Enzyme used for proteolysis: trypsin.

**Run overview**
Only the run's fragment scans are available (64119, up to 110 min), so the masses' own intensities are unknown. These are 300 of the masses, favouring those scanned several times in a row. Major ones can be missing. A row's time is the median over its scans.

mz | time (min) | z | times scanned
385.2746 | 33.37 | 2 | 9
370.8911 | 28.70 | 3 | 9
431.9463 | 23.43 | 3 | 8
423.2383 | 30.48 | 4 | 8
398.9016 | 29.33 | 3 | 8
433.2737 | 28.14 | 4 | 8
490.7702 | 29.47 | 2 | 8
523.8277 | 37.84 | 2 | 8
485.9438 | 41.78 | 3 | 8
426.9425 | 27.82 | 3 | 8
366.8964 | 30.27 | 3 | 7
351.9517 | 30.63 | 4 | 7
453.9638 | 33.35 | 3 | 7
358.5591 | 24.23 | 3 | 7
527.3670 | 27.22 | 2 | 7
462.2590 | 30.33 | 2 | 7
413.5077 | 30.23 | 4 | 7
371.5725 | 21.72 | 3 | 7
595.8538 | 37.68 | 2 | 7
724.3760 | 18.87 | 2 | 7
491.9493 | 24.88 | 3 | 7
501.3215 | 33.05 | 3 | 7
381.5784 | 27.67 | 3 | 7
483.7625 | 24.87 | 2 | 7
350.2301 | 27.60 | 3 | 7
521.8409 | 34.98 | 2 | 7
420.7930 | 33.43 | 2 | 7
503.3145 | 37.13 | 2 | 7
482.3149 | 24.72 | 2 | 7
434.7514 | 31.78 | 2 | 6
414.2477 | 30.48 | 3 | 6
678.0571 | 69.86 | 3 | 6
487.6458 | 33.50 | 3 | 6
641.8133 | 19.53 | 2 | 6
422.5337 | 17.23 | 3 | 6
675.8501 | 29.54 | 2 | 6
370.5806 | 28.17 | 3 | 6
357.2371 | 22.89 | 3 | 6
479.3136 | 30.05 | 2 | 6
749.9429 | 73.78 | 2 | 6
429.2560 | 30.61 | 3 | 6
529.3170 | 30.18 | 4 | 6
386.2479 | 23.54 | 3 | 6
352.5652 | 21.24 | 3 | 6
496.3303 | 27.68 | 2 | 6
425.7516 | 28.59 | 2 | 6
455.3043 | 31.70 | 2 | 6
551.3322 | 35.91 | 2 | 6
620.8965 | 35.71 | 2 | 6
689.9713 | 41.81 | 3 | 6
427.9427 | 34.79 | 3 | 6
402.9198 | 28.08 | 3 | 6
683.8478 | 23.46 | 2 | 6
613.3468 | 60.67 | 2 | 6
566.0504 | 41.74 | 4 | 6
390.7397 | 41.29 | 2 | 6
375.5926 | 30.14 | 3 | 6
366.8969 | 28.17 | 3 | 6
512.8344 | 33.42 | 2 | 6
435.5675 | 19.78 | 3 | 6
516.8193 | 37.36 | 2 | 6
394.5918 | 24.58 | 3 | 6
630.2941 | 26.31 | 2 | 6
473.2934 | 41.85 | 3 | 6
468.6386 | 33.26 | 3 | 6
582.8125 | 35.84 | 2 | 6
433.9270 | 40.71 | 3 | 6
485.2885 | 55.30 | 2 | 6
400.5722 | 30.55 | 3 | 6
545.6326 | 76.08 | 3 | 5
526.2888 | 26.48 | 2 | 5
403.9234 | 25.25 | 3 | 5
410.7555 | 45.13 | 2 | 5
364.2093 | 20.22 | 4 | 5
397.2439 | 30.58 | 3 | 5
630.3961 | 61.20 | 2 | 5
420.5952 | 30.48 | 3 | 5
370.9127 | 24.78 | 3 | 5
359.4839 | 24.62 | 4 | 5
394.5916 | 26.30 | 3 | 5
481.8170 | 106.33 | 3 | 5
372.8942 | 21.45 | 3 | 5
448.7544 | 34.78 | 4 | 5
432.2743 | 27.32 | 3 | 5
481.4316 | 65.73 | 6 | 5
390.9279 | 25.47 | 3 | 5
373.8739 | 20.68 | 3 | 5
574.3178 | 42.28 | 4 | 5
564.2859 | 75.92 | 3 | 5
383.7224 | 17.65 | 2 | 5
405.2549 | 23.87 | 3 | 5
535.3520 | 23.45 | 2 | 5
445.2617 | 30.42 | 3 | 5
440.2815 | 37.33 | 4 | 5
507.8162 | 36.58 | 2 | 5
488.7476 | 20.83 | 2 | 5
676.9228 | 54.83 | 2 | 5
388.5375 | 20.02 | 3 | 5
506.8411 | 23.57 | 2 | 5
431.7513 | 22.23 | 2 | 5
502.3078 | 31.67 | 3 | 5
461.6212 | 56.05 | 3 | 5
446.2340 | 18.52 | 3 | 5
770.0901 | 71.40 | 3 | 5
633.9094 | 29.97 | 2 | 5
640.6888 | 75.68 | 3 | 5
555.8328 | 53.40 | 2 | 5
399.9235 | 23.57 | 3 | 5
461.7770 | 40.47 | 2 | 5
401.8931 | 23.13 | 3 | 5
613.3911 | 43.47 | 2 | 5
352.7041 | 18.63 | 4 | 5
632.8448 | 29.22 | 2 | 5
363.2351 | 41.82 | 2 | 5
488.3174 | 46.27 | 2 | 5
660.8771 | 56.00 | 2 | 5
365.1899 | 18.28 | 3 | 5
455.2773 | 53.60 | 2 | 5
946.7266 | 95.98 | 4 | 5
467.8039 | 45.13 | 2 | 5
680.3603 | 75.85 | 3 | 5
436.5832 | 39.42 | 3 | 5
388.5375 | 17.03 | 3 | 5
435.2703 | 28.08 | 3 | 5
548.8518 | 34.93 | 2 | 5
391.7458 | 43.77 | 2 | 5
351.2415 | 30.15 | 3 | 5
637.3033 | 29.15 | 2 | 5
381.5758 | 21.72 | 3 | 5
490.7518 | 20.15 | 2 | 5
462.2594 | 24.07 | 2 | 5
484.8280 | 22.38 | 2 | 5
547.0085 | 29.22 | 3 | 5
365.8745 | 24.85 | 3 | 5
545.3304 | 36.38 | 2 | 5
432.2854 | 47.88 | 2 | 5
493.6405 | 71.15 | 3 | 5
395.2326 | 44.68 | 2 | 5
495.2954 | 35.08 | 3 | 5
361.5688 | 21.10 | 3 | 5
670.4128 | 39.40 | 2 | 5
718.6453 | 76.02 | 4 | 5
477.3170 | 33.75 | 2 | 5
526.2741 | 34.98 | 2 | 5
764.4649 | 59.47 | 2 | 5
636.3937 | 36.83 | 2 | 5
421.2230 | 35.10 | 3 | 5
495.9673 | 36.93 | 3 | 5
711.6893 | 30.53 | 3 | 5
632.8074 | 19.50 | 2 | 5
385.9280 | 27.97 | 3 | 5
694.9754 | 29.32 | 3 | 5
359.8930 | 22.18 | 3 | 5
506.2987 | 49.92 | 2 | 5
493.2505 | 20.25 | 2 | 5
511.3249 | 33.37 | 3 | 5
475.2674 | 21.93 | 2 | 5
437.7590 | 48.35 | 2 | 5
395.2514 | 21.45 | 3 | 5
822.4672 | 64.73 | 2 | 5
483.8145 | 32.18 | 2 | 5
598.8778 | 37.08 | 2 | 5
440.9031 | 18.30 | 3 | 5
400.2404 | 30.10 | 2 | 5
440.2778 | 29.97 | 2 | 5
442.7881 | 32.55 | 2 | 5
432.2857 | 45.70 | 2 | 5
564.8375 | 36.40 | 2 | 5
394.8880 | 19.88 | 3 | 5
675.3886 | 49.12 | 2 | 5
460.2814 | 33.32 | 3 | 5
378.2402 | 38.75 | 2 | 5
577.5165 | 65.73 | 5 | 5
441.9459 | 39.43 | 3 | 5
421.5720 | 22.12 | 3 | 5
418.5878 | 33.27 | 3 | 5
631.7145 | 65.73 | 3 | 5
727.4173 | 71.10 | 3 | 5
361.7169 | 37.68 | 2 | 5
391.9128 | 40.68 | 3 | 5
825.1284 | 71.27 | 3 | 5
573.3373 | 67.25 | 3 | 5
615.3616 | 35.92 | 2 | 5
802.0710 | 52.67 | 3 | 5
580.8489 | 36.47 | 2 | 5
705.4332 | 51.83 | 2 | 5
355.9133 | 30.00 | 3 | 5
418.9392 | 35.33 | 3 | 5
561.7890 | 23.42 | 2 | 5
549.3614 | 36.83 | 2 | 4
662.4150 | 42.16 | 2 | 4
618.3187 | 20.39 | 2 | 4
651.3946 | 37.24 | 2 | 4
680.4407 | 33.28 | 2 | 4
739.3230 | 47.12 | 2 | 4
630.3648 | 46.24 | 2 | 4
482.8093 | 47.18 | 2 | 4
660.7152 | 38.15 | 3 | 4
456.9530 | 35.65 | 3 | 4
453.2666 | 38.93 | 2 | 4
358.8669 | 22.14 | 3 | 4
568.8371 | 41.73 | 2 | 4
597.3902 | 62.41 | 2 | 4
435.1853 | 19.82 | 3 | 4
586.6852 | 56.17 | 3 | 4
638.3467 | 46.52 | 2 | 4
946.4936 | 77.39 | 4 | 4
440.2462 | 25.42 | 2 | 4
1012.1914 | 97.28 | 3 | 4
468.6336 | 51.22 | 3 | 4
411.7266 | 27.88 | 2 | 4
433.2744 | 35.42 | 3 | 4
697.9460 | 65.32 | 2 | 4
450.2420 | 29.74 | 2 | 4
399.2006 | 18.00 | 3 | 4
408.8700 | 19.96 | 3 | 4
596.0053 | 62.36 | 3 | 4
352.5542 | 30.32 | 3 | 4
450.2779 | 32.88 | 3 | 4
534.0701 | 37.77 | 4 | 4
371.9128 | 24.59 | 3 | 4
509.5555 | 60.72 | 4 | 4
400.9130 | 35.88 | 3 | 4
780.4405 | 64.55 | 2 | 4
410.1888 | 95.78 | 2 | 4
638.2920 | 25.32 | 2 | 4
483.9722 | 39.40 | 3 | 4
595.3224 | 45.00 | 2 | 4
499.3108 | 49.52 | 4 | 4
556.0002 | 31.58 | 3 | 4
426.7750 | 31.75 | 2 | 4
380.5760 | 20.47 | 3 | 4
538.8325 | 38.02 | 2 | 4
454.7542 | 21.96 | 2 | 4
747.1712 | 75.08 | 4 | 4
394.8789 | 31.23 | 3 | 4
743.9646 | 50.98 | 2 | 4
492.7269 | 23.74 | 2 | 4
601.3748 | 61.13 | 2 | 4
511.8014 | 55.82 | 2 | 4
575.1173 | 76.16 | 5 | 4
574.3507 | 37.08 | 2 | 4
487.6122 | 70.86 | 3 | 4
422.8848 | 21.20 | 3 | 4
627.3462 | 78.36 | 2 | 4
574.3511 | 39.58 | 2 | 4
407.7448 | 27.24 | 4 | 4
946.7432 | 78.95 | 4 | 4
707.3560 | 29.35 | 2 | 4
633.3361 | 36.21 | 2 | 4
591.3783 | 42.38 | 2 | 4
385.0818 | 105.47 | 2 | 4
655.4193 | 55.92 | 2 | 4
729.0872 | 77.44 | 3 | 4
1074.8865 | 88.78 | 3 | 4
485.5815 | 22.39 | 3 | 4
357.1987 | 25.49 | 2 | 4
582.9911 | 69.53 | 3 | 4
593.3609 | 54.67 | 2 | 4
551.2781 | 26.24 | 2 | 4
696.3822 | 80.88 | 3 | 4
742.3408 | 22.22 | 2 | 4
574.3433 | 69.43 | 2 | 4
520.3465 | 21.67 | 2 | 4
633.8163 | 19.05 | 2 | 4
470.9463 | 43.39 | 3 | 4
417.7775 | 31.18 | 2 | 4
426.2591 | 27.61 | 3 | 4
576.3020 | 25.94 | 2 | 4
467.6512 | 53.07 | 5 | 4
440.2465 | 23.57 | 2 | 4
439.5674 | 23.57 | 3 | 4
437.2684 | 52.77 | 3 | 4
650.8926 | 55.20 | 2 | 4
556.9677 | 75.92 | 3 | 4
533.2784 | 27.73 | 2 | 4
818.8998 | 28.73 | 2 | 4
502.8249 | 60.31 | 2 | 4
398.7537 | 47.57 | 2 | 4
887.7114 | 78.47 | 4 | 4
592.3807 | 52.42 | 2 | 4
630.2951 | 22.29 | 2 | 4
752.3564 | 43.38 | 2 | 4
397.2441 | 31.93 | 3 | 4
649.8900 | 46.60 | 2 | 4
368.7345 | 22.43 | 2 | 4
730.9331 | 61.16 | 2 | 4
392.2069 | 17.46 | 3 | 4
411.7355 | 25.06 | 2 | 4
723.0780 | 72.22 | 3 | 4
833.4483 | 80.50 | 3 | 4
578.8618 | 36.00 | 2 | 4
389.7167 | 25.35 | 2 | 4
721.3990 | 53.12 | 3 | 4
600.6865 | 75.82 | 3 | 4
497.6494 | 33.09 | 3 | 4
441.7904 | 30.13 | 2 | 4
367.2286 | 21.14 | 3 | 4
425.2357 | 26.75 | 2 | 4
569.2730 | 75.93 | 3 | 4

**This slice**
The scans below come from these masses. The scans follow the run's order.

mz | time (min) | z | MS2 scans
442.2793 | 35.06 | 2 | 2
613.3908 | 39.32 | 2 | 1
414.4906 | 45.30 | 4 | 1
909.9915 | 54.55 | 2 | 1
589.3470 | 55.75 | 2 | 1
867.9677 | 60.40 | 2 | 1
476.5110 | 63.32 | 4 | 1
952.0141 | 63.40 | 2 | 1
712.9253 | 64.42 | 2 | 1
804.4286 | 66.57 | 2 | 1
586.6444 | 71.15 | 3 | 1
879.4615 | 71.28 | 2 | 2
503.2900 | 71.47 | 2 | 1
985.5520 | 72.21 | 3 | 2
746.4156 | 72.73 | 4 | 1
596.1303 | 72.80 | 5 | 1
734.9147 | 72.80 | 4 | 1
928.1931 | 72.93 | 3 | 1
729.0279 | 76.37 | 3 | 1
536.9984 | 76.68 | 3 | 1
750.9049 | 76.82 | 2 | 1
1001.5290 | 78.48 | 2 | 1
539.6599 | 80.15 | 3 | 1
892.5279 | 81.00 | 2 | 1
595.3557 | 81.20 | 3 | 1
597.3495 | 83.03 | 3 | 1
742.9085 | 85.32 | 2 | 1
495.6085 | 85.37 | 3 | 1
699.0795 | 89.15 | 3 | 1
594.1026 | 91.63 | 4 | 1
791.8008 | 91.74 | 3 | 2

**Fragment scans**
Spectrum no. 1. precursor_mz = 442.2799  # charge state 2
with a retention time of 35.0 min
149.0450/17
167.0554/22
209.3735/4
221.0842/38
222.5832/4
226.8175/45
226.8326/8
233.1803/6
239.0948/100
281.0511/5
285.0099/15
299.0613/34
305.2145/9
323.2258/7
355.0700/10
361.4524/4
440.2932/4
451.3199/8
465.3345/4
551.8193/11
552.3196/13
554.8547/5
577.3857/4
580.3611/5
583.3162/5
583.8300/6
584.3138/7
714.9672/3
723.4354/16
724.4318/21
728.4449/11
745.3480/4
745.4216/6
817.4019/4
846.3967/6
Peptide candidates: none found

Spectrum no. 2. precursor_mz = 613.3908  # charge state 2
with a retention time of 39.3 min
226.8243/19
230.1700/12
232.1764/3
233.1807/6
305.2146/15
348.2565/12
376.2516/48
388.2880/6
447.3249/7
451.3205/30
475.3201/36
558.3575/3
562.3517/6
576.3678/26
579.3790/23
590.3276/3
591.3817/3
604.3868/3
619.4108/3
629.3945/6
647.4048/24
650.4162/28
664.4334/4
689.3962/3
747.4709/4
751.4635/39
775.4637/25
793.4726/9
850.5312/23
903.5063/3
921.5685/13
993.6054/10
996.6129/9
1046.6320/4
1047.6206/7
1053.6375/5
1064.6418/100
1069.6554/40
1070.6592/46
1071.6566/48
Peptide candidates:
1) (tmtpro)-AVTAAGK(tmtpro) 85%
Peak identities: 305.2146: whole tag | 348.2565: a1 | 376.2516: b1 | 447.3249: a2 | 451.3205: y1 | 475.3201: b2 | 558.3575: b3-H2O | 562.3517: y3-NH3 | 576.3678: b3 | 579.3790: y3 | 604.3868: prec-H2O(2+) | 619.4108: a4 | 629.3945: b4-H2O | 647.4048: b4 | 650.4162: y4 | 747.4709: a6 | 751.4635: y5 | 775.4637: b6 | 850.5312: y6

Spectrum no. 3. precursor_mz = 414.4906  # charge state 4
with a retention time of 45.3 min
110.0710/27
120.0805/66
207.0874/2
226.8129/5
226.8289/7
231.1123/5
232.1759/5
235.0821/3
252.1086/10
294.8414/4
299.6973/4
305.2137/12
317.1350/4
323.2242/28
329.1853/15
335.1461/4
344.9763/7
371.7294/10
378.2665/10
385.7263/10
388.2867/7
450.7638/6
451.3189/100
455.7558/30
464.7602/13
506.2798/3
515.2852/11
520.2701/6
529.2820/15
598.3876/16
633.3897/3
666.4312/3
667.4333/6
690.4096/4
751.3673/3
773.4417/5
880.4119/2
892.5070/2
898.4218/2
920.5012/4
Peptide candidates:
1) (tmtpro)-HNTLGTEFK(tmtpro) 95%
Peak identities: 110.0710: immonium H | 120.0805: immonium F | 299.6973: y2(2+) | 305.2137: whole tag | 329.1853: b3(2+) | 385.7263: b4(2+) | 451.3189: y1 | 455.7558: b6-H2O(2+) | 464.7602: b6(2+) | 529.2820: b7(2+) | 598.3876: y2

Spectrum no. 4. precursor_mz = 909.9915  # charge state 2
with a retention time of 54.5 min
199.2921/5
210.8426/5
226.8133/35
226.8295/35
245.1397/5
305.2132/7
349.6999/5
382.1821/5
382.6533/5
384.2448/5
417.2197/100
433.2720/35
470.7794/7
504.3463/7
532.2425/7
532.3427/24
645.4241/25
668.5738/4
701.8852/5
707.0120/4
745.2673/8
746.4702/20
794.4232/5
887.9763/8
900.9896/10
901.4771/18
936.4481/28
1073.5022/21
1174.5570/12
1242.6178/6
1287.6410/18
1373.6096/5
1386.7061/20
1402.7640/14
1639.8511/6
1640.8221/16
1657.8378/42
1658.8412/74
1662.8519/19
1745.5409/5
Peptide candidates:
1) (tmtpro)-QVLTHGFTVDGQGR 99%
Peak identities: 305.2132: whole tag | 417.2197: y4 | 433.2720: b1 | 504.3463: a2 | 532.2425: y5 | 532.3427: b2 | 645.4241: b3 | 701.8852: b10(2+) | 746.4702: b4 | 794.4232: b12(2+) | 900.9896: prec-H2O(2+) | 901.4771: prec-NH3(2+) | 936.4481: y9 | 1073.5022: y10 | 1174.5570: y11 | 1287.6410: y12 | 1386.7061: y13 | 1402.7640: b10

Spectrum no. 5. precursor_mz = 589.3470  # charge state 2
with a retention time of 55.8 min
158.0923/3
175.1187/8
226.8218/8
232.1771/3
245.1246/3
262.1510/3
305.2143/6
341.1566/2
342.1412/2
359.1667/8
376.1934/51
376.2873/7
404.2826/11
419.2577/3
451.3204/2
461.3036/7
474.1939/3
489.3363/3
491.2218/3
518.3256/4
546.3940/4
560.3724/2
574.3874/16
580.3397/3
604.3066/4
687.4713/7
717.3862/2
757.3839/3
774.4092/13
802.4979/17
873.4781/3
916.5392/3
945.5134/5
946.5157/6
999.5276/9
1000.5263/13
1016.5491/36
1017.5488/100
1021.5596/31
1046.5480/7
Peptide candidates:
1) (tmtpro)-VGLLDNSR 99%
Peak identities: 158.0923: y1-NH3 | 175.1187: y1 | 245.1246: y2-NH3 | 262.1510: y2 | 305.2143: whole tag | 359.1667: y3-NH3 | 376.1934: y3 | 376.2873: a1 | 404.2826: b1 | 461.3036: b2 | 474.1939: y4-NH3 | 491.2218: y4 | 546.3940: a3 | 574.3874: b3 | 580.3397: prec-H2O(2+) | 604.3066: y5 | 687.4713: b4 | 717.3862: y6 | 757.3839: y7-NH3 | 774.4092: y7 | 802.4979: b5 | 916.5392: b6

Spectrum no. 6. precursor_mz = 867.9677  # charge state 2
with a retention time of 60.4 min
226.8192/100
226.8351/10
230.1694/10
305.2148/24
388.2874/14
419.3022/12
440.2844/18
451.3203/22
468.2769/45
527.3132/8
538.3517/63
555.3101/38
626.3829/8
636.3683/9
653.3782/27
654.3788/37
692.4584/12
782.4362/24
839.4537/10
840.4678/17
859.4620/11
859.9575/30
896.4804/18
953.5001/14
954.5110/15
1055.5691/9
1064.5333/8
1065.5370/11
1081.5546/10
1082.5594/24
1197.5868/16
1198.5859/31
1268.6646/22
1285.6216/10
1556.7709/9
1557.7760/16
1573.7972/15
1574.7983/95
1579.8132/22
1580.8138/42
Peptide candidates:
1) (tmtpro)-YSVQNWDSK(tmtpro) 99%
Peak identities: 305.2148: whole tag | 440.2844: a1 | 451.3203: y1 | 468.2769: b1 | 527.3132: a2 | 538.3517: y2 | 555.3101: b2 | 626.3829: a3 | 636.3683: b3-H2O | 653.3782: y3 | 654.3788: b3 | 782.4362: b4 | 839.4537: y4 | 859.4620: prec-NH3(2+) | 896.4804: b5 | 953.5001: y5 | 954.5110: y5 isotope | 1065.5370: b6-NH3 | 1081.5546: y6 | 1082.5594: b6 | 1197.5868: b7

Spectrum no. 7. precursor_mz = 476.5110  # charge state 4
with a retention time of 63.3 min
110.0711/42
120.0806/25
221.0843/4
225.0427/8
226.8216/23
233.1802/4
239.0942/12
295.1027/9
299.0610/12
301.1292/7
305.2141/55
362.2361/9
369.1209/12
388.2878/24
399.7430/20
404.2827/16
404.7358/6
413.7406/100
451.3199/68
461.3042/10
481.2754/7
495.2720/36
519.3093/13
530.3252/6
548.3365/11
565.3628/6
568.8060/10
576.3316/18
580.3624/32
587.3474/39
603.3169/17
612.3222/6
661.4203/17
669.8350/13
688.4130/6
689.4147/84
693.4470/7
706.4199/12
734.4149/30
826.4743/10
Peptide candidates:
1) (tmtpro)-VDGLHYFSDNK(tmtpro) 99%
Peak identities: 110.0711: immonium H | 120.0806: immonium F | 301.1292: int. HY | 305.2141: whole tag | 404.2827: b1 | 404.7358: b5-H2O(2+) | 413.7406: b5(2+) | 451.3199: y1 | 495.2720: b6(2+) | 519.3093: b2 | 548.3365: a3 | 565.3628: y2 | 568.8060: b7(2+) | 576.3316: b3 | 603.3169: b8-H2O(2+) | 612.3222: b8(2+) | 661.4203: a4 | 669.8350: b9(2+) | 689.4147: b4 | 826.4743: b5

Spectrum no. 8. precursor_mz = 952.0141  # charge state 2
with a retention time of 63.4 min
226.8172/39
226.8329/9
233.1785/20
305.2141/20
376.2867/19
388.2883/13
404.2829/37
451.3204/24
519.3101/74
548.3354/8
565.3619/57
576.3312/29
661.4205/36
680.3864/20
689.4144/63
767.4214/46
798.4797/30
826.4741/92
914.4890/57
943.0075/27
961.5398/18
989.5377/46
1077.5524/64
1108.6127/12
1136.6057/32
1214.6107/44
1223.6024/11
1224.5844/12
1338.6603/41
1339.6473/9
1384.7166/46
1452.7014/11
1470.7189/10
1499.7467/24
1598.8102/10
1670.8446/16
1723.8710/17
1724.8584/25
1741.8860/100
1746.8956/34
The same neutral mass as scan 7, at another charge and at about the same time. The peaks in common include scan 7's b1, b2, b3, b4, b5, y1 and y2.
Peptide candidates:
1) (tmtpro)-VDGLHYFSDNK(tmtpro) 99%
Peak identities: 305.2141: whole tag | 376.2867: a1 | 404.2829: b1 | 451.3204: y1 | 519.3101: b2 | 548.3354: a3 | 565.3619: y2 | 576.3312: b3 | 661.4205: a4 | 680.3864: y3 | 689.4144: b4 | 767.4214: y4 | 798.4797: a5 | 826.4741: b5 | 914.4890: y5 | 943.0075: prec-H2O(2+) | 961.5398: a6 | 989.5377: b6 | 1077.5524: y6 | 1108.6127: a7 | 1136.6057: b7 | 1214.6107: y7 | 1338.6603: b9 | 1384.7166: y9 | 1452.7014: b10 | 1499.7467: y10

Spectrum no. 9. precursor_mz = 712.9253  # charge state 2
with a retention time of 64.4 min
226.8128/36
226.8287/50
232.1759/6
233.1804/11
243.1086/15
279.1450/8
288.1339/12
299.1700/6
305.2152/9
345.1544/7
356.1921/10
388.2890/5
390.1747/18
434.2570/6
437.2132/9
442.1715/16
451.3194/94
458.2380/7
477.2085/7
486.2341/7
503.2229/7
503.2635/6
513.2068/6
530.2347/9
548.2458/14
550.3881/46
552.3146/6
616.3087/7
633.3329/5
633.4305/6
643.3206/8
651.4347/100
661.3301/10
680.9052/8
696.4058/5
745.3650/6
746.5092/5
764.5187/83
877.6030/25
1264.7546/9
Peptide candidates:
1) ASFGGQIITVK(tmtpro) 99%
Peak identities: 243.1086: int. GGQ | 288.1339: b3-H2O | 299.1700: int. GQI | 305.2152: whole tag | 345.1544: b4-H2O | 356.1921: int. GGQI | 390.1747: int. FGGQ | 451.3194: y1 | 530.2347: b6-H2O | 548.2458: b6 | 550.3881: y2 | 633.3329: a7 | 633.4305: y3-H2O | 643.3206: b7-H2O | 651.4347: y3 | 661.3301: b7 | 746.5092: y4-H2O | 764.5187: y4 | 877.6030: y5

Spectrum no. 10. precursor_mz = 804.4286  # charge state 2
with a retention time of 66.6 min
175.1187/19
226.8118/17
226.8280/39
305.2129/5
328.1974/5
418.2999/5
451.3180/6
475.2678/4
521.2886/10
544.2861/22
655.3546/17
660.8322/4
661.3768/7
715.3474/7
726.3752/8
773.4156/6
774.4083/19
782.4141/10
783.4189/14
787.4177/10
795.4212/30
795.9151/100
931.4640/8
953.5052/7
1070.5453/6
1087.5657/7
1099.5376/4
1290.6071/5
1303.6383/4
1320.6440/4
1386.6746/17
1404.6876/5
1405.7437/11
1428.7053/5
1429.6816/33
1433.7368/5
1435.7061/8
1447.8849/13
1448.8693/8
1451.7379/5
Peptide candidates:
1) (tmtpro)-TDRFEYFGLR 99%
Peak identities: 175.1187: y1 | 305.2129: whole tag | 328.1974: y3-NH3 | 475.2678: y4-NH3 | 521.2886: b2 | 544.2861: y8(2+) | 655.3546: y5 | 660.8322: b8(2+) | 795.4212: prec-H2O(2+) | 795.9151: prec-NH3(2+) | 931.4640: y7 | 953.5052: b5 | 1070.5453: y8-NH3 | 1087.5657: y8 | 1099.5376: b6-NH3 | 1320.6440: b8 | 1405.7437: a9 | 1433.7368: b9

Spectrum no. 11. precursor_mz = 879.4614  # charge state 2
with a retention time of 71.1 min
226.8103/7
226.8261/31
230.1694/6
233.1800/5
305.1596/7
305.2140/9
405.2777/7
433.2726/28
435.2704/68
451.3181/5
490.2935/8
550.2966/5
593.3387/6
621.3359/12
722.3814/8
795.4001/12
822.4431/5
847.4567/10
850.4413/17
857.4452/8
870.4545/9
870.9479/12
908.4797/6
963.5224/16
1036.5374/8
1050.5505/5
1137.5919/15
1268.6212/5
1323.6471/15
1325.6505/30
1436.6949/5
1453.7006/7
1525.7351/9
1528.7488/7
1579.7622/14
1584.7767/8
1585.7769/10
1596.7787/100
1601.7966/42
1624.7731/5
Peptide candidates:
1) (tmtpro)-QGMTQISTGDLFR 99%
Peak identities: 305.1596: y2-NH3 | 305.2140: whole tag | 405.2777: a1 | 433.2726: b1 | 435.2704: y3 | 490.2935: b2 | 550.2966: y4 | 593.3387: a3 | 621.3359: b3 | 722.3814: b4 | 795.4001: y7 | 822.4431: a5 | 850.4413: b5 | 870.4545: prec-H2O(2+) | 870.9479: prec-NH3(2+) | 908.4797: y8 | 963.5224: b6 | 1036.5374: y9 | 1050.5505: b7 | 1137.5919: y10 | 1268.6212: y11 | 1323.6471: b10 | 1325.6505: y12

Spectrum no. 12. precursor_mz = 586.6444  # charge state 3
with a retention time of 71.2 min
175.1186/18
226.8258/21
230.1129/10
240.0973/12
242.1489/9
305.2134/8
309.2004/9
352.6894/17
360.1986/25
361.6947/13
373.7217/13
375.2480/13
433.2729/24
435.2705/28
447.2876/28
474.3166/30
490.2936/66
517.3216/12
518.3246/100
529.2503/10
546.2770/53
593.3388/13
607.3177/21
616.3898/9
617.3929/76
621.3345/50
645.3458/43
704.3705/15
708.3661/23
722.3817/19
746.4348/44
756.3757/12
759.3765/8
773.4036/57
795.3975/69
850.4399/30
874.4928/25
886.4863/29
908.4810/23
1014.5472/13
Same neutral mass as scan 11, in a different charge state and at about the same time. Recurring here: scan 11's b1, b2, b3, b4, b5, y3, y7 and y8.
Peptide candidates:
1) (tmtpro)-QGMTQISTGDLFR 99%
Peak identities: 175.1186: y1 | 305.2134: whole tag | 433.2729: b1 | 435.2705: y3 | 490.2936: b2 | 593.3388: a3 | 607.3177: y5 | 621.3345: b3 | 704.3705: b4-H2O | 708.3661: y6 | 722.3817: b4 | 795.3975: y7 | 850.4399: b5 | 908.4810: y8
Probably co-isolated: (tmtpro)-AAAVEQLQVWGQR/3 at m/z 587.33, with 360.1986: y3 | 447.2876: b2 | 518.3246: b3 | 546.2770: y4 | 617.3929: b4 | 645.3458: y5 | 746.4348: b5 | 773.4036: y6 | 874.4928: b6 | 886.4863: y7 | 1014.5472: y8

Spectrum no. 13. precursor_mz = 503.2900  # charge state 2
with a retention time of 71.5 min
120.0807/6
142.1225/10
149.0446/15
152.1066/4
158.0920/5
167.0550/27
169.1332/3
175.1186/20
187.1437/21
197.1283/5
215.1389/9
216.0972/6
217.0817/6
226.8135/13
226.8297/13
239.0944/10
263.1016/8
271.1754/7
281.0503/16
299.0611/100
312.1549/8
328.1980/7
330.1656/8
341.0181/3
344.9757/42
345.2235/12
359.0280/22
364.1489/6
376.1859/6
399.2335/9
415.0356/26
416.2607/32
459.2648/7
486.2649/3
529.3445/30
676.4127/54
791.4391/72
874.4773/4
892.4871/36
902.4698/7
Peptide candidates:
1) LTDFLAGIR 99%
Peak identities: 120.0807: immonium F | 158.0920: y1-NH3 | 175.1186: y1 | 187.1437: a2 | 197.1283: b2-H2O | 215.1389: b2 | 217.0817: int. TD | 263.1016: int. DF | 271.1754: y2-NH3 | 312.1549: b3-H2O | 328.1980: y3-NH3 | 330.1656: b3 | 345.2235: y3 | 364.1489: int. TDF | 376.1859: int. DFL | 399.2335: y4-NH3 | 416.2607: y4 | 529.3445: y5 | 676.4127: y6 | 791.4391: y7 | 874.4773: y8-H2O | 892.4871: y8

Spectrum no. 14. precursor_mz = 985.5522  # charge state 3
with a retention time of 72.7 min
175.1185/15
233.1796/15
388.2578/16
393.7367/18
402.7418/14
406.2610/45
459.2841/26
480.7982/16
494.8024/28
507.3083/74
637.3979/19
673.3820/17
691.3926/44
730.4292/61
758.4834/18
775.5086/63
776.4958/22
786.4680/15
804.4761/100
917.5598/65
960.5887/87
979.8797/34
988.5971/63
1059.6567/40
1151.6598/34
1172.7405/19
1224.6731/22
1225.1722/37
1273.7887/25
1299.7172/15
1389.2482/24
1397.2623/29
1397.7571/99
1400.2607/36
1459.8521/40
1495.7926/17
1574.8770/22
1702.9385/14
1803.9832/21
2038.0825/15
Peptide candidates:
1) (tmtpro)-TTPSIIAYTQDGETLVGQPAK(tmtpro)R 99%
Peak identities: 175.1185: y1 | 388.2578: y4(2+) | 406.2610: b1 | 480.7982: y6(2+) | 507.3083: b2 | 637.3979: y9(2+) | 673.3820: b4-H2O | 691.3926: b4 | 730.4292: y11(2+) | 758.4834: y4-NH3 | 775.5086: y4 | 786.4680: b5-H2O | 804.4761: b5 | 917.5598: b6 | 960.5887: y6 | 979.8797: prec-NH3(3+) | 988.5971: b7 | 1059.6567: y7 | 1151.6598: b8 | 1172.7405: y8 | 1224.6731: y20(2+) | 1225.1722: y20(2+) isotope | 1273.7887: y9 | 1459.8521: y11 | 1495.7926: b11 | 1574.8770: y12 | 1702.9385: y13 | 1803.9832: y14 | 2038.0825: y16

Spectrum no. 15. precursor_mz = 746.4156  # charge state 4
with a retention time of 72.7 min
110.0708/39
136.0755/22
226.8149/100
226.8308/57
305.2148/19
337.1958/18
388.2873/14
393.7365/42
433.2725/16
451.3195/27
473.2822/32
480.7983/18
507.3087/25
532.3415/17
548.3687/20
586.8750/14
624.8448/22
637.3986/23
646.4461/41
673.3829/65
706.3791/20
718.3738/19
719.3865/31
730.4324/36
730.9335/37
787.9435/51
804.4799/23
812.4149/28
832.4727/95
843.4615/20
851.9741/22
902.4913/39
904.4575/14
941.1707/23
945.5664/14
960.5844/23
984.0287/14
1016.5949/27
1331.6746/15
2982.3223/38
Against scan 14, this peptide measures about 28.00 Da heavier. Recurring here: scan 14's b2, y6, y6(2+), y9(2+) and y11(2+). Shifted by that mass: that scan's b4 to 719.3865, b5 to 832.4727, b7 to 1016.5949.
Peptide candidates:
1) (tmtpro)-TTPS(fo)IIAYTQDGETLVGQPAK(tmtpro)R 85%
Peak identities: 136.0755: immonium Y | 305.2148: whole tag | 480.7983: y6(2+) | 507.3087: b2 | 586.8750: y8(2+) | 637.3986: y9(2+) | 719.3865: b4 | 730.4324: y11(2+) | 730.9335: y11(2+) isotope | 787.9435: y12(2+) | 804.4799: a5 | 832.4727: b5 | 843.4615: y13-NH3(2+) | 851.9741: y13(2+) | 902.4913: y14(2+) | 960.5844: y6 | 984.0287: y15(2+) | 1016.5949: b7

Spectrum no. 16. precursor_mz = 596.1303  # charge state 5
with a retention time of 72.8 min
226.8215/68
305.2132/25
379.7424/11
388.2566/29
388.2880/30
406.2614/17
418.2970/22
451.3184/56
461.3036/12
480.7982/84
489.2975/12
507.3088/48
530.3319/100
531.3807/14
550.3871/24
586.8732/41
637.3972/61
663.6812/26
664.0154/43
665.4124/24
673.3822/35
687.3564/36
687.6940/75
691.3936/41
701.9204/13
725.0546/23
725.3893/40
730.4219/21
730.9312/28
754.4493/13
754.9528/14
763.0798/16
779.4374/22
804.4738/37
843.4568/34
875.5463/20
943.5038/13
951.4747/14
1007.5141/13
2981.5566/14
Relative to scan 14, the neutral mass is about 21.98 Da heavier. The peaks in common include that scan's b1, b2, b4, b5, y4(2+), y6(2+) and y9(2+).
Peptide candidates:
1) (tmtpro)-TTPSIIAYTQDGETLVGQPAK(tmtpro)R, carrying a sodium ion in place of a proton (+21.982 Da) at an undetermined site 90%
Peak identities: 226.8215: y3(3+) | 305.2132: whole tag | 379.7424: y4-NH3(2+) | 388.2566: y4(2+) | 406.2614: b1 | 480.7982: y6(2+) | 489.2975: b2-H2O | 507.3088: b2 | 530.3319: y7(2+) | 586.8732: y8(2+) | 637.3972: y9(2+) | 663.6812: y15(3+) | 664.0154: y15(3+) isotope | 673.3822: b4-H2O | 687.3564: y16(3+) | 687.6940: y16(3+) isotope | 691.3936: b4 | 701.9204: y10(2+) | 725.0546: y17(3+) | 725.3893: y17(3+) isotope | 804.4738: b5

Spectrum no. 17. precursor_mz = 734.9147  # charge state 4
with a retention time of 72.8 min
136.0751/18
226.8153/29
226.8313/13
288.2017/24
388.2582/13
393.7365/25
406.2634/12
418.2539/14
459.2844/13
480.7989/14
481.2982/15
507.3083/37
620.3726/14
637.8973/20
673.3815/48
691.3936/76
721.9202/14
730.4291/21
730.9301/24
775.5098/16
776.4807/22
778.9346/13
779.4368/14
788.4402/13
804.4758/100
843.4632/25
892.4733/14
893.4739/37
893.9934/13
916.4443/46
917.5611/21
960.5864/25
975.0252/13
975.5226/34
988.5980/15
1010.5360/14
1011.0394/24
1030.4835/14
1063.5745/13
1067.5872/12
Peptide candidates:
1) (tmtpro)-TTPSIIAYTQD(-h2o)GETLVGQPAK(tmtpro)R 30%
2) (tmtpro)-TTPSIIAYT(-h2o)QDGETLVGQPAK(tmtpro)R 5%
Same sequence; the site is what is uncertain.
Peak identities, assuming the first: 136.0751: immonium Y | 388.2582: y4(2+) | 406.2634: b1 | 480.7989: y6(2+) | 481.2982: y6(2+) isotope | 507.3083: b2 | 673.3815: b4-H2O | 691.3936: b4 | 721.9202: y11-NH3(2+) | 730.4291: y11(2+) | 730.9301: y11(2+) isotope | 775.5098: y4 | 776.4807: a5 | 778.9346: y12(2+) | 779.4368: y12(2+) isotope | 804.4758: b5 | 917.5611: b6 | 960.5864: y6 | 975.0252: y15(2+) | 988.5980: b7 | 1010.5360: y16(2+) | 1011.0394: y16(2+) isotope

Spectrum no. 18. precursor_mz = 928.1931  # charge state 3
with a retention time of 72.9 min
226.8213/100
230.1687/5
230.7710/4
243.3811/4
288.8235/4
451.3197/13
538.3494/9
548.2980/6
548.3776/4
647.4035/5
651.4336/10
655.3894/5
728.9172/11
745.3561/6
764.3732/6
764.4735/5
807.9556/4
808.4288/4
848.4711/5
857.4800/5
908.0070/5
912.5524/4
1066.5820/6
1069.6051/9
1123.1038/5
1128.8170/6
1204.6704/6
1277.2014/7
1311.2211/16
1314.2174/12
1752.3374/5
Peptide candidates:
1) (tmtpro)-AGDTDK(tmtpro)LFGTVTTTDISK(tmtpro) 99%
Peak identities: 451.3197: y1 | 538.3494: y2 | 548.2980: b3 | 651.4336: y3 | 655.3894: b7(2+) | 728.9172: b8(2+) | 764.3732: b5 | 807.9556: b10(2+) | 848.4711: b11-H2O(2+) | 857.4800: b11(2+) | 908.0070: b12(2+) | 1066.5820: b15(2+) | 1069.6051: y7 | 1123.1038: b16(2+)

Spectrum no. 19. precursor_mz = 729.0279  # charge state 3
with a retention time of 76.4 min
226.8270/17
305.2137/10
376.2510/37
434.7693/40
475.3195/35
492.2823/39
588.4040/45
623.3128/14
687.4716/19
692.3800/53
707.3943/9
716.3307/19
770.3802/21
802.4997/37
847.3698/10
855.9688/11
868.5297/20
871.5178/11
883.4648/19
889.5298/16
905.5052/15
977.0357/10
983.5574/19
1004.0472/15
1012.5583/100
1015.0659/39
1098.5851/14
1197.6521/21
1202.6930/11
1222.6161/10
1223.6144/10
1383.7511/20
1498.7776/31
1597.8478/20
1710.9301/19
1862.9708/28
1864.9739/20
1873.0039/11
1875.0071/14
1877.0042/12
Peptide candidates:
1) (tmtpro)-SC(cam)AFLIADGVMPSNENR 90%
Peak identities: 305.2137: whole tag | 623.3128: b3 | 716.3307: y6 | 770.3802: b4 | 847.3698: y7 | 883.4648: b5
Probably co-isolated: (tmtpro)-AVLVDSVVDDK(tmtpro)FNR/3 at m/z 729.09, with 475.3195: b2 | 588.4040: b3 | 687.4716: b4 | 802.4997: b5 | 868.5297: y4 | 889.5298: b6 | 983.5574: y5 | 1098.5851: y6 | 1197.6521: y7 | 1202.6930: b9 | 1383.7511: y9 | 1498.7776: y10 | 1597.8478: y11 | 1710.9301: y12

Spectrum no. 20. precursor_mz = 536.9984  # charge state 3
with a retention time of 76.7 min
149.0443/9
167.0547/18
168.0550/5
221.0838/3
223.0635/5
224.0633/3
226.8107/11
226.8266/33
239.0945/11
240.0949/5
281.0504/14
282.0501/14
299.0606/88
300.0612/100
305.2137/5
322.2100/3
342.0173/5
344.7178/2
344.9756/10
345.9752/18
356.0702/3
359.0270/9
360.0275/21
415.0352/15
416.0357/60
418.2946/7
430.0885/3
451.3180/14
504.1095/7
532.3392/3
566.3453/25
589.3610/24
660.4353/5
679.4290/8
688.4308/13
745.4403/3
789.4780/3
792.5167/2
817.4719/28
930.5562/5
Peptide candidates:
1) (tmtpro)-LNGVELLDK(tmtpro) 99%
Peak identities: 305.2137: whole tag | 418.2946: b1 | 451.3180: y1 | 532.3392: b2 | 566.3453: y2 | 589.3610: b3 | 660.4353: a4 | 679.4290: y3 | 688.4308: b4 | 789.4780: a5 | 792.5167: y4 | 817.4719: b5 | 930.5562: b6

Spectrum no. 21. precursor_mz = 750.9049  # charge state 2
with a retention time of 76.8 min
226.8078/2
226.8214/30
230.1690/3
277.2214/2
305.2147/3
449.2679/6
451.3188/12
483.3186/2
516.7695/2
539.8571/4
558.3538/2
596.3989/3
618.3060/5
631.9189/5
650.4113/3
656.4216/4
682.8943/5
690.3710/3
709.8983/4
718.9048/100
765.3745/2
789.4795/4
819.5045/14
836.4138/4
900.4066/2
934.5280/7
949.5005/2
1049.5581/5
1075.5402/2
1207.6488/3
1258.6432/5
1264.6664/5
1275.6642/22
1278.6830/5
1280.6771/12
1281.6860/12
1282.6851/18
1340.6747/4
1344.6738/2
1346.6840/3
Peptide candidates:
1) (tmtpro)-M(ox)DDFALTVLR 90%
Peak identities: 305.2147: whole tag | 516.7695: y9-NH3(2+) | 618.3060: b3-CH4SO | 718.9048: prec-CH4SO(2+) | 765.3745: b4-CH4SO | 819.5045: y7 | 836.4138: b5-CH4SO | 900.4066: b5 | 934.5280: y8 | 949.5005: b6-CH4SO | 1049.5581: y9

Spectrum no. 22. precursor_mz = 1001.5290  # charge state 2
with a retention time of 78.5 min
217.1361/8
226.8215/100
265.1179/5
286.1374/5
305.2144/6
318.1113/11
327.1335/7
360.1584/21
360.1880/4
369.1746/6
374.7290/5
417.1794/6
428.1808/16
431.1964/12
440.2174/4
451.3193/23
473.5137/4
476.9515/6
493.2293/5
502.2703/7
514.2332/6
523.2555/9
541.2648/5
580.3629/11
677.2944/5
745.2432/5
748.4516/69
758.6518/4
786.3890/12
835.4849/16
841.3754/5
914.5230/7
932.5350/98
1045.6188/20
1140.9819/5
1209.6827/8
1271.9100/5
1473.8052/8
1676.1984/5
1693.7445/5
Peptide candidates:
1) LMDAVTYYLPSPAEK(tmtpro) 99%
Peak identities: 217.1361: a2 | 265.1179: int. TY | 286.1374: int. DAV | 305.2144: whole tag | 318.1113: int. MDA | 327.1335: int. YY | 360.1584: b3 | 417.1794: int. MDAV | 428.1808: int. TYY | 431.1964: b4 | 440.2174: int. YYL | 451.3193: y1 | 541.2648: int. TYYL | 580.3629: y2 | 748.4516: y4 | 835.4849: y5 | 914.5230: y6-H2O | 932.5350: y6 | 1045.6188: y7

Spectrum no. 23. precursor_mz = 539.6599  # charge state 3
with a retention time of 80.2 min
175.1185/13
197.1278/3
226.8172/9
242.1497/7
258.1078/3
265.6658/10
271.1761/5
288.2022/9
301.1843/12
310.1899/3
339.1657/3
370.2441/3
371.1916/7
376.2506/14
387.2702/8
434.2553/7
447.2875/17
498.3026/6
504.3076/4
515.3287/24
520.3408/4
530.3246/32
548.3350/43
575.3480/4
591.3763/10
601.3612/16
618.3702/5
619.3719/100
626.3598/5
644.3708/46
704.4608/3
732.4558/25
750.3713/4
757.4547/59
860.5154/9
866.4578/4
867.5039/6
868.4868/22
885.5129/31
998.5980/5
Peptide candidates:
1) (tmtpro)-AATALQLEQVLR 99%
Peak identities: 175.1185: y1 | 242.1497: int. LQ | 258.1078: int. EQ | 271.1761: y2-NH3 | 288.2022: y2 | 370.2441: y3-NH3 | 371.1916: int. QLE | 376.2506: b1 | 387.2702: y3 | 434.2553: y7-H2O(2+) | 447.2875: b2 | 498.3026: y4-NH3 | 515.3287: y4 | 520.3408: a3 | 530.3246: b3-H2O | 548.3350: b3 | 591.3763: a4 | 601.3612: b4-H2O | 619.3719: b4 | 626.3598: y5-H2O | 644.3708: y5 | 704.4608: a5 | 732.4558: b5 | 757.4547: y6 | 860.5154: b6 | 867.5039: y7-H2O | 868.4868: y7-NH3 | 885.5129: y7 | 998.5980: y8

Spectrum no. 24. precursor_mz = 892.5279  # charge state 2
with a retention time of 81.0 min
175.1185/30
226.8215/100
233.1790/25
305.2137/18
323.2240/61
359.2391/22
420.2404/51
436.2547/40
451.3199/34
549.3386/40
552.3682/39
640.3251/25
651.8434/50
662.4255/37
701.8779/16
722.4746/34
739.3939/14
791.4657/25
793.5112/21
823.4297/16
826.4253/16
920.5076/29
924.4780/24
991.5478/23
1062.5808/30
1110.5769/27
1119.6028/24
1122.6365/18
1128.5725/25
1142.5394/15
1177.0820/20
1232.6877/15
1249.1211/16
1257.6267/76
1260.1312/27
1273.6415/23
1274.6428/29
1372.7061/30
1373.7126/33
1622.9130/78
Peptide candidates:
1) (tmtpro)-MLIEEAAGITK(tmtpro) 99%
Peak identities: 305.2137: whole tag | 436.2547: b1 | 451.3199: y1 | 549.3386: b2 | 552.3682: y2 | 662.4255: b3 | 722.4746: y4 | 791.4657: b4 | 793.5112: y5 | 920.5076: b5 | 991.5478: b6 | 1062.5808: b7 | 1119.6028: b8 | 1122.6365: y8 | 1232.6877: b9

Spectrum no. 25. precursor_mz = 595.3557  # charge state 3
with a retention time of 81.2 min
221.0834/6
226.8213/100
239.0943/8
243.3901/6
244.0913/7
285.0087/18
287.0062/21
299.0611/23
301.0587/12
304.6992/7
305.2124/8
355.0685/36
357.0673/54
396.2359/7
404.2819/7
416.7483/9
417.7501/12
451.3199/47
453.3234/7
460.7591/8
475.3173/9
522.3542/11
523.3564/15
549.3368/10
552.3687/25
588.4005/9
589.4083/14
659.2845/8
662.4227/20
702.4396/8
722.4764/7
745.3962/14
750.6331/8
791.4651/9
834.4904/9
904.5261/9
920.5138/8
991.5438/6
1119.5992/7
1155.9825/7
Same neutral mass as scan 24, in a different charge state and at about the same time. Shared peaks include scan 24's b3, b4, b5, b6, b8, y1, y2 and y4.
Peptide candidates:
1) (tmtpro)-MLIEEAAGITK(tmtpro) 99%
Peak identities: 305.2124: whole tag | 451.3199: y1 | 549.3368: b2 | 552.3687: y2 | 662.4227: b3 | 722.4764: y4 | 791.4651: b4 | 920.5138: b5 | 991.5438: b6 | 1119.5992: b8

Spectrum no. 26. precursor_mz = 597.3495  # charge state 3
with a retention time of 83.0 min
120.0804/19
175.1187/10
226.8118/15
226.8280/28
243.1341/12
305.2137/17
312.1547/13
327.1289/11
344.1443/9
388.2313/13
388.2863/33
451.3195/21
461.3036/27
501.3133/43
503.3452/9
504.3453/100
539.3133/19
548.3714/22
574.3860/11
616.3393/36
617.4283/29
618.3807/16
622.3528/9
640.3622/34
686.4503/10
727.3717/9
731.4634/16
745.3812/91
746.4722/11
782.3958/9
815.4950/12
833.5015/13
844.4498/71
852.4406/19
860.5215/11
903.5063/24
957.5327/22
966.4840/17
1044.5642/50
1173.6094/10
Peptide candidates:
1) AK(tmtpro)LESLVEDLVNR 99%
Peak identities: 175.1187: y1 | 243.1341: int. LE | 305.2137: whole tag | 344.1443: int. VED | 388.2313: y3 | 501.3133: y4 | 504.3453: b2 | 616.3393: y5 | 617.4283: b3 | 727.3717: y6-H2O | 745.3812: y6 | 746.4722: b4 | 815.4950: b5-H2O | 833.5015: b5 | 844.4498: y7 | 957.5327: y8 | 1044.5642: y9 | 1173.6094: y10

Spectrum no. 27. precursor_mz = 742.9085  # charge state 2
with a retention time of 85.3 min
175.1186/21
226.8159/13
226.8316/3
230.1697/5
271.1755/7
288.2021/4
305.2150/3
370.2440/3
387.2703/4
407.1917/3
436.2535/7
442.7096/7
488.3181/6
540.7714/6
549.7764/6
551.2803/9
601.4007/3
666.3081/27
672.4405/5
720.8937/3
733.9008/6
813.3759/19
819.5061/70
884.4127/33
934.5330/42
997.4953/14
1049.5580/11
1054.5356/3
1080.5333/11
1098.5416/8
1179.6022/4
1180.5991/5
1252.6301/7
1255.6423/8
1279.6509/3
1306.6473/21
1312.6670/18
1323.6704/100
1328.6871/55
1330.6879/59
Compared with scan 21, this peptide measures about 15.99 Da lighter. Shared peaks include that scan's y7, y8 and y9. Shifted by that mass: scan 21's b5 to 884.4127.
Peptide candidates:
1) (tmtpro)-MDDFALTVLR 99%
Peak identities: 175.1186: y1 | 271.1755: y2-NH3 | 288.2021: y2 | 305.2150: whole tag | 370.2440: y3-NH3 | 387.2703: y3 | 436.2535: b1 | 488.3181: y4 | 551.2803: b2 | 601.4007: y5 | 666.3081: b3 | 672.4405: y6 | 733.9008: prec-H2O(2+) | 813.3759: b4 | 819.5061: y7 | 884.4127: b5 | 934.5330: y8 | 997.4953: b6 | 1049.5580: y9 | 1080.5333: b7-H2O | 1098.5416: b7 | 1179.6022: b8-H2O | 1180.5991: b8-H2O isotope

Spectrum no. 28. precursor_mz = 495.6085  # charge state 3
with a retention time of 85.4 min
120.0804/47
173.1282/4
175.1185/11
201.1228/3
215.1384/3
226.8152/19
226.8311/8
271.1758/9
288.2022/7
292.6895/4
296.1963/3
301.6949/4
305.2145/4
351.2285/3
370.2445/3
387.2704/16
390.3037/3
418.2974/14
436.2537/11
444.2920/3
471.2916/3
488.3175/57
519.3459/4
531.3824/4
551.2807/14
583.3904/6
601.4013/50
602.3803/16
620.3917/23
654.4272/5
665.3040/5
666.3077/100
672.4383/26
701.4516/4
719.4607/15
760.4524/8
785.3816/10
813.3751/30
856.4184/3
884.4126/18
The same neutral mass as scan 27, at another charge and at about the same time. Recurring here: that scan's b4, b5, y1, y2, y3, y4, y5 and y6.
Peptide candidates:
1) (tmtpro)-MDDFALTVLR 99%
Peak identities: 120.0804: immonium F | 173.1282: int. TV-CO | 175.1185: y1 | 201.1228: int. TV | 215.1384: int. LT | 271.1758: y2-NH3 | 288.2022: y2 | 292.6895: y5-NH3(2+) | 305.2145: whole tag | 370.2445: y3-NH3 | 387.2704: y3 | 436.2537: b1 | 471.2916: y4-NH3 | 488.3175: y4 | 551.2807: b2 | 583.3904: y5-H2O | 601.4013: y5 | 654.4272: y6-H2O | 666.3077: b3 | 672.4383: y6 | 785.3816: a4 | 813.3751: b4 | 856.4184: a5 | 884.4126: b5

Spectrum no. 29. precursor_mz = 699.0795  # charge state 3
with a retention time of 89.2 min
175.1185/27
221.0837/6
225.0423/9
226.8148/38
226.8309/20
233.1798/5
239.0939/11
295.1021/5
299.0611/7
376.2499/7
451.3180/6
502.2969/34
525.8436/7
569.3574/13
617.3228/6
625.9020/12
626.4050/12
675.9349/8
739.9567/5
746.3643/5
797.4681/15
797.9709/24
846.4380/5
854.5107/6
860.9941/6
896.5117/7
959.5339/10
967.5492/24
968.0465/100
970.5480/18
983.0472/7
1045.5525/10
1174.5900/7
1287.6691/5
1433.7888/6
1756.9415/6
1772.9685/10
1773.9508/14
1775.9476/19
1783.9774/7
Peptide candidates:
1) (tmtpro)-AK(tmtpro)LESLVEDLVN(deam)R 95%
Peak identities: 175.1185: y1 | 376.2499: b1 | 502.2969: y4 | 525.8436: b4(2+) | 569.3574: b5(2+) | 617.3228: y5 | 625.9020: b6(2+) | 626.4050: b6(2+) isotope | 739.9567: b8(2+) | 746.3643: y6 | 797.4681: b9(2+) | 797.9709: b9(2+) isotope | 1045.5525: y9 | 1174.5900: y10 | 1287.6691: y11

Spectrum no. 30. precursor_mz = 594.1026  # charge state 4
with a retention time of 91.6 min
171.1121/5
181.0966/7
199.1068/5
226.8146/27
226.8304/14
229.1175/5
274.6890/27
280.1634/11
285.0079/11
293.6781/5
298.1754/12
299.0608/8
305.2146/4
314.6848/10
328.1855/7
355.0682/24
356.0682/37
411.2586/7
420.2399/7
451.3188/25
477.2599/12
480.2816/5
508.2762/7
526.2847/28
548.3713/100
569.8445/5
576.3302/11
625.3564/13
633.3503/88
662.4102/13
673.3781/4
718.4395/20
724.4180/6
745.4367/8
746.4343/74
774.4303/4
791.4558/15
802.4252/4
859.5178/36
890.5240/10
Peptide candidates:
1) (tmtpro)-DGVGLLPTVLDVVENPK(tmtpro) 99%
Peak identities: 171.1121: int. GL | 181.0966: int. PT-H2O | 199.1068: int. PT | 229.1175: int. LD | 274.6890: y2(2+) | 280.1634: int. PTV-H2O | 298.1754: int. PTV | 305.2146: whole tag | 328.1855: int. VLD | 411.2586: int. LPTV | 420.2399: b1 | 451.3188: y1 | 477.2599: b2 | 526.2847: int. PTVLD | 548.3713: y2 | 576.3302: b3 | 625.3564: int. PTVLDV | 633.3503: b4 | 662.4102: y3 | 718.4395: a5 | 746.4343: b5 | 774.4303: y4-NH3 | 791.4558: y4 | 859.5178: b6 | 890.5240: y5

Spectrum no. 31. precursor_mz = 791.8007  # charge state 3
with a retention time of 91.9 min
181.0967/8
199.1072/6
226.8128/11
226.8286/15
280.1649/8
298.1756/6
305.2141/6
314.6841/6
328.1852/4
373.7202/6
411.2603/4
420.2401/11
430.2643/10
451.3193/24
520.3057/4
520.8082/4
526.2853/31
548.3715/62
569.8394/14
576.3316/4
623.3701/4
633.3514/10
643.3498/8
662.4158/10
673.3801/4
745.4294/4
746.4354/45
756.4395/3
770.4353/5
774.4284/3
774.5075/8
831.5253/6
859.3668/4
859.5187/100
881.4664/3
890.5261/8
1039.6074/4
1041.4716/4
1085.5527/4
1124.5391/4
Same neutral mass as scan 30, at another charge and at about the same time. The peaks in common include scan 30's b3, b4, b5, b6, y1, y2, y3 and y5.
Peptide candidates:
1) (tmtpro)-DGVGLLPTVLDVVENPK(tmtpro) 99%
Peak identities: 181.0967: int. PT-H2O | 199.1072: int. PT | 280.1649: int. PTV-H2O | 298.1756: int. PTV | 305.2141: whole tag | 328.1852: int. VLD | 411.2603: int. LPTV | 420.2401: b1 | 451.3193: y1 | 526.2853: int. PTVLD | 548.3715: y2 | 576.3316: b3 | 633.3514: b4 | 662.4158: y3 | 746.4354: b5 | 774.4284: y4-NH3 | 831.5253: a6 | 859.5187: b6 | 890.5261: y5 | 1039.6074: b8-H2O

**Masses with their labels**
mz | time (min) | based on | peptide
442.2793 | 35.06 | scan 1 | no label
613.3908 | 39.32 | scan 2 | (tmtpro)-AVTAAGK(tmtpro)
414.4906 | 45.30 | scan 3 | (tmtpro)-HNTLGTEFK(tmtpro)
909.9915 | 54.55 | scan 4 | (tmtpro)-QVLTHGFTVDGQGR
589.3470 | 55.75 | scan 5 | (tmtpro)-VGLLDNSR
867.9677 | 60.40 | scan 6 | (tmtpro)-YSVQNWDSK(tmtpro)
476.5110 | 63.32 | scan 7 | (tmtpro)-VDGLHYFSDNK(tmtpro)
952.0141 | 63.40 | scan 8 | (tmtpro)-VDGLHYFSDNK(tmtpro)
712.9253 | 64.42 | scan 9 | ASFGGQIITVK(tmtpro)
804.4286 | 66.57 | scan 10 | (tmtpro)-TDRFEYFGLR
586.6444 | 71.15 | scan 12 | (tmtpro)-QGMTQISTGDLFR
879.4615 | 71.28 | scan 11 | (tmtpro)-QGMTQISTGDLFR
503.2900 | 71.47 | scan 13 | LTDFLAGIR
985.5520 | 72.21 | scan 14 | (tmtpro)-TTPSIIAYTQDGETLVGQPAK(tmtpro)R
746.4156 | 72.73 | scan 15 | (tmtpro)-TTPS(fo)IIAYTQDGETLVGQPAK(tmtpro)R
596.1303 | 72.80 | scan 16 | (tmtpro)-TTPSIIAYTQDGETLVGQPAK(tmtpro)R and a sodium ion in place of a proton (+21.982 Da), position not fixed by the fragments
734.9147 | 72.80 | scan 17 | (tmtpro)-TTPSIIAYTQD(-h2o)GETLVGQPAK(tmtpro)R (only a guess)
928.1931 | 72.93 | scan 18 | (tmtpro)-AGDTDK(tmtpro)LFGTVTTTDISK(tmtpro)
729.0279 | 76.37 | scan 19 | (tmtpro)-SC(cam)AFLIADGVMPSNENR
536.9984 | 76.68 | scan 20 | (tmtpro)-LNGVELLDK(tmtpro)
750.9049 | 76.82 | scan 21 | (tmtpro)-M(ox)DDFALTVLR
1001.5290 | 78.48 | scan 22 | LMDAVTYYLPSPAEK(tmtpro)
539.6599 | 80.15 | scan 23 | (tmtpro)-AATALQLEQVLR
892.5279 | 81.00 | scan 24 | (tmtpro)-MLIEEAAGITK(tmtpro)
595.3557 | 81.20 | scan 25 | (tmtpro)-MLIEEAAGITK(tmtpro)
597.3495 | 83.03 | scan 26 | AK(tmtpro)LESLVEDLVNR
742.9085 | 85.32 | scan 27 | (tmtpro)-MDDFALTVLR
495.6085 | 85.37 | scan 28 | (tmtpro)-MDDFALTVLR
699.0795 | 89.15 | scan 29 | (tmtpro)-AK(tmtpro)LESLVEDLVN(deam)R
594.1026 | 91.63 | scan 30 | (tmtpro)-DGVGLLPTVLDVVENPK(tmtpro)
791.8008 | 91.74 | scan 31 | (tmtpro)-DGVGLLPTVLDVVENPK(tmtpro)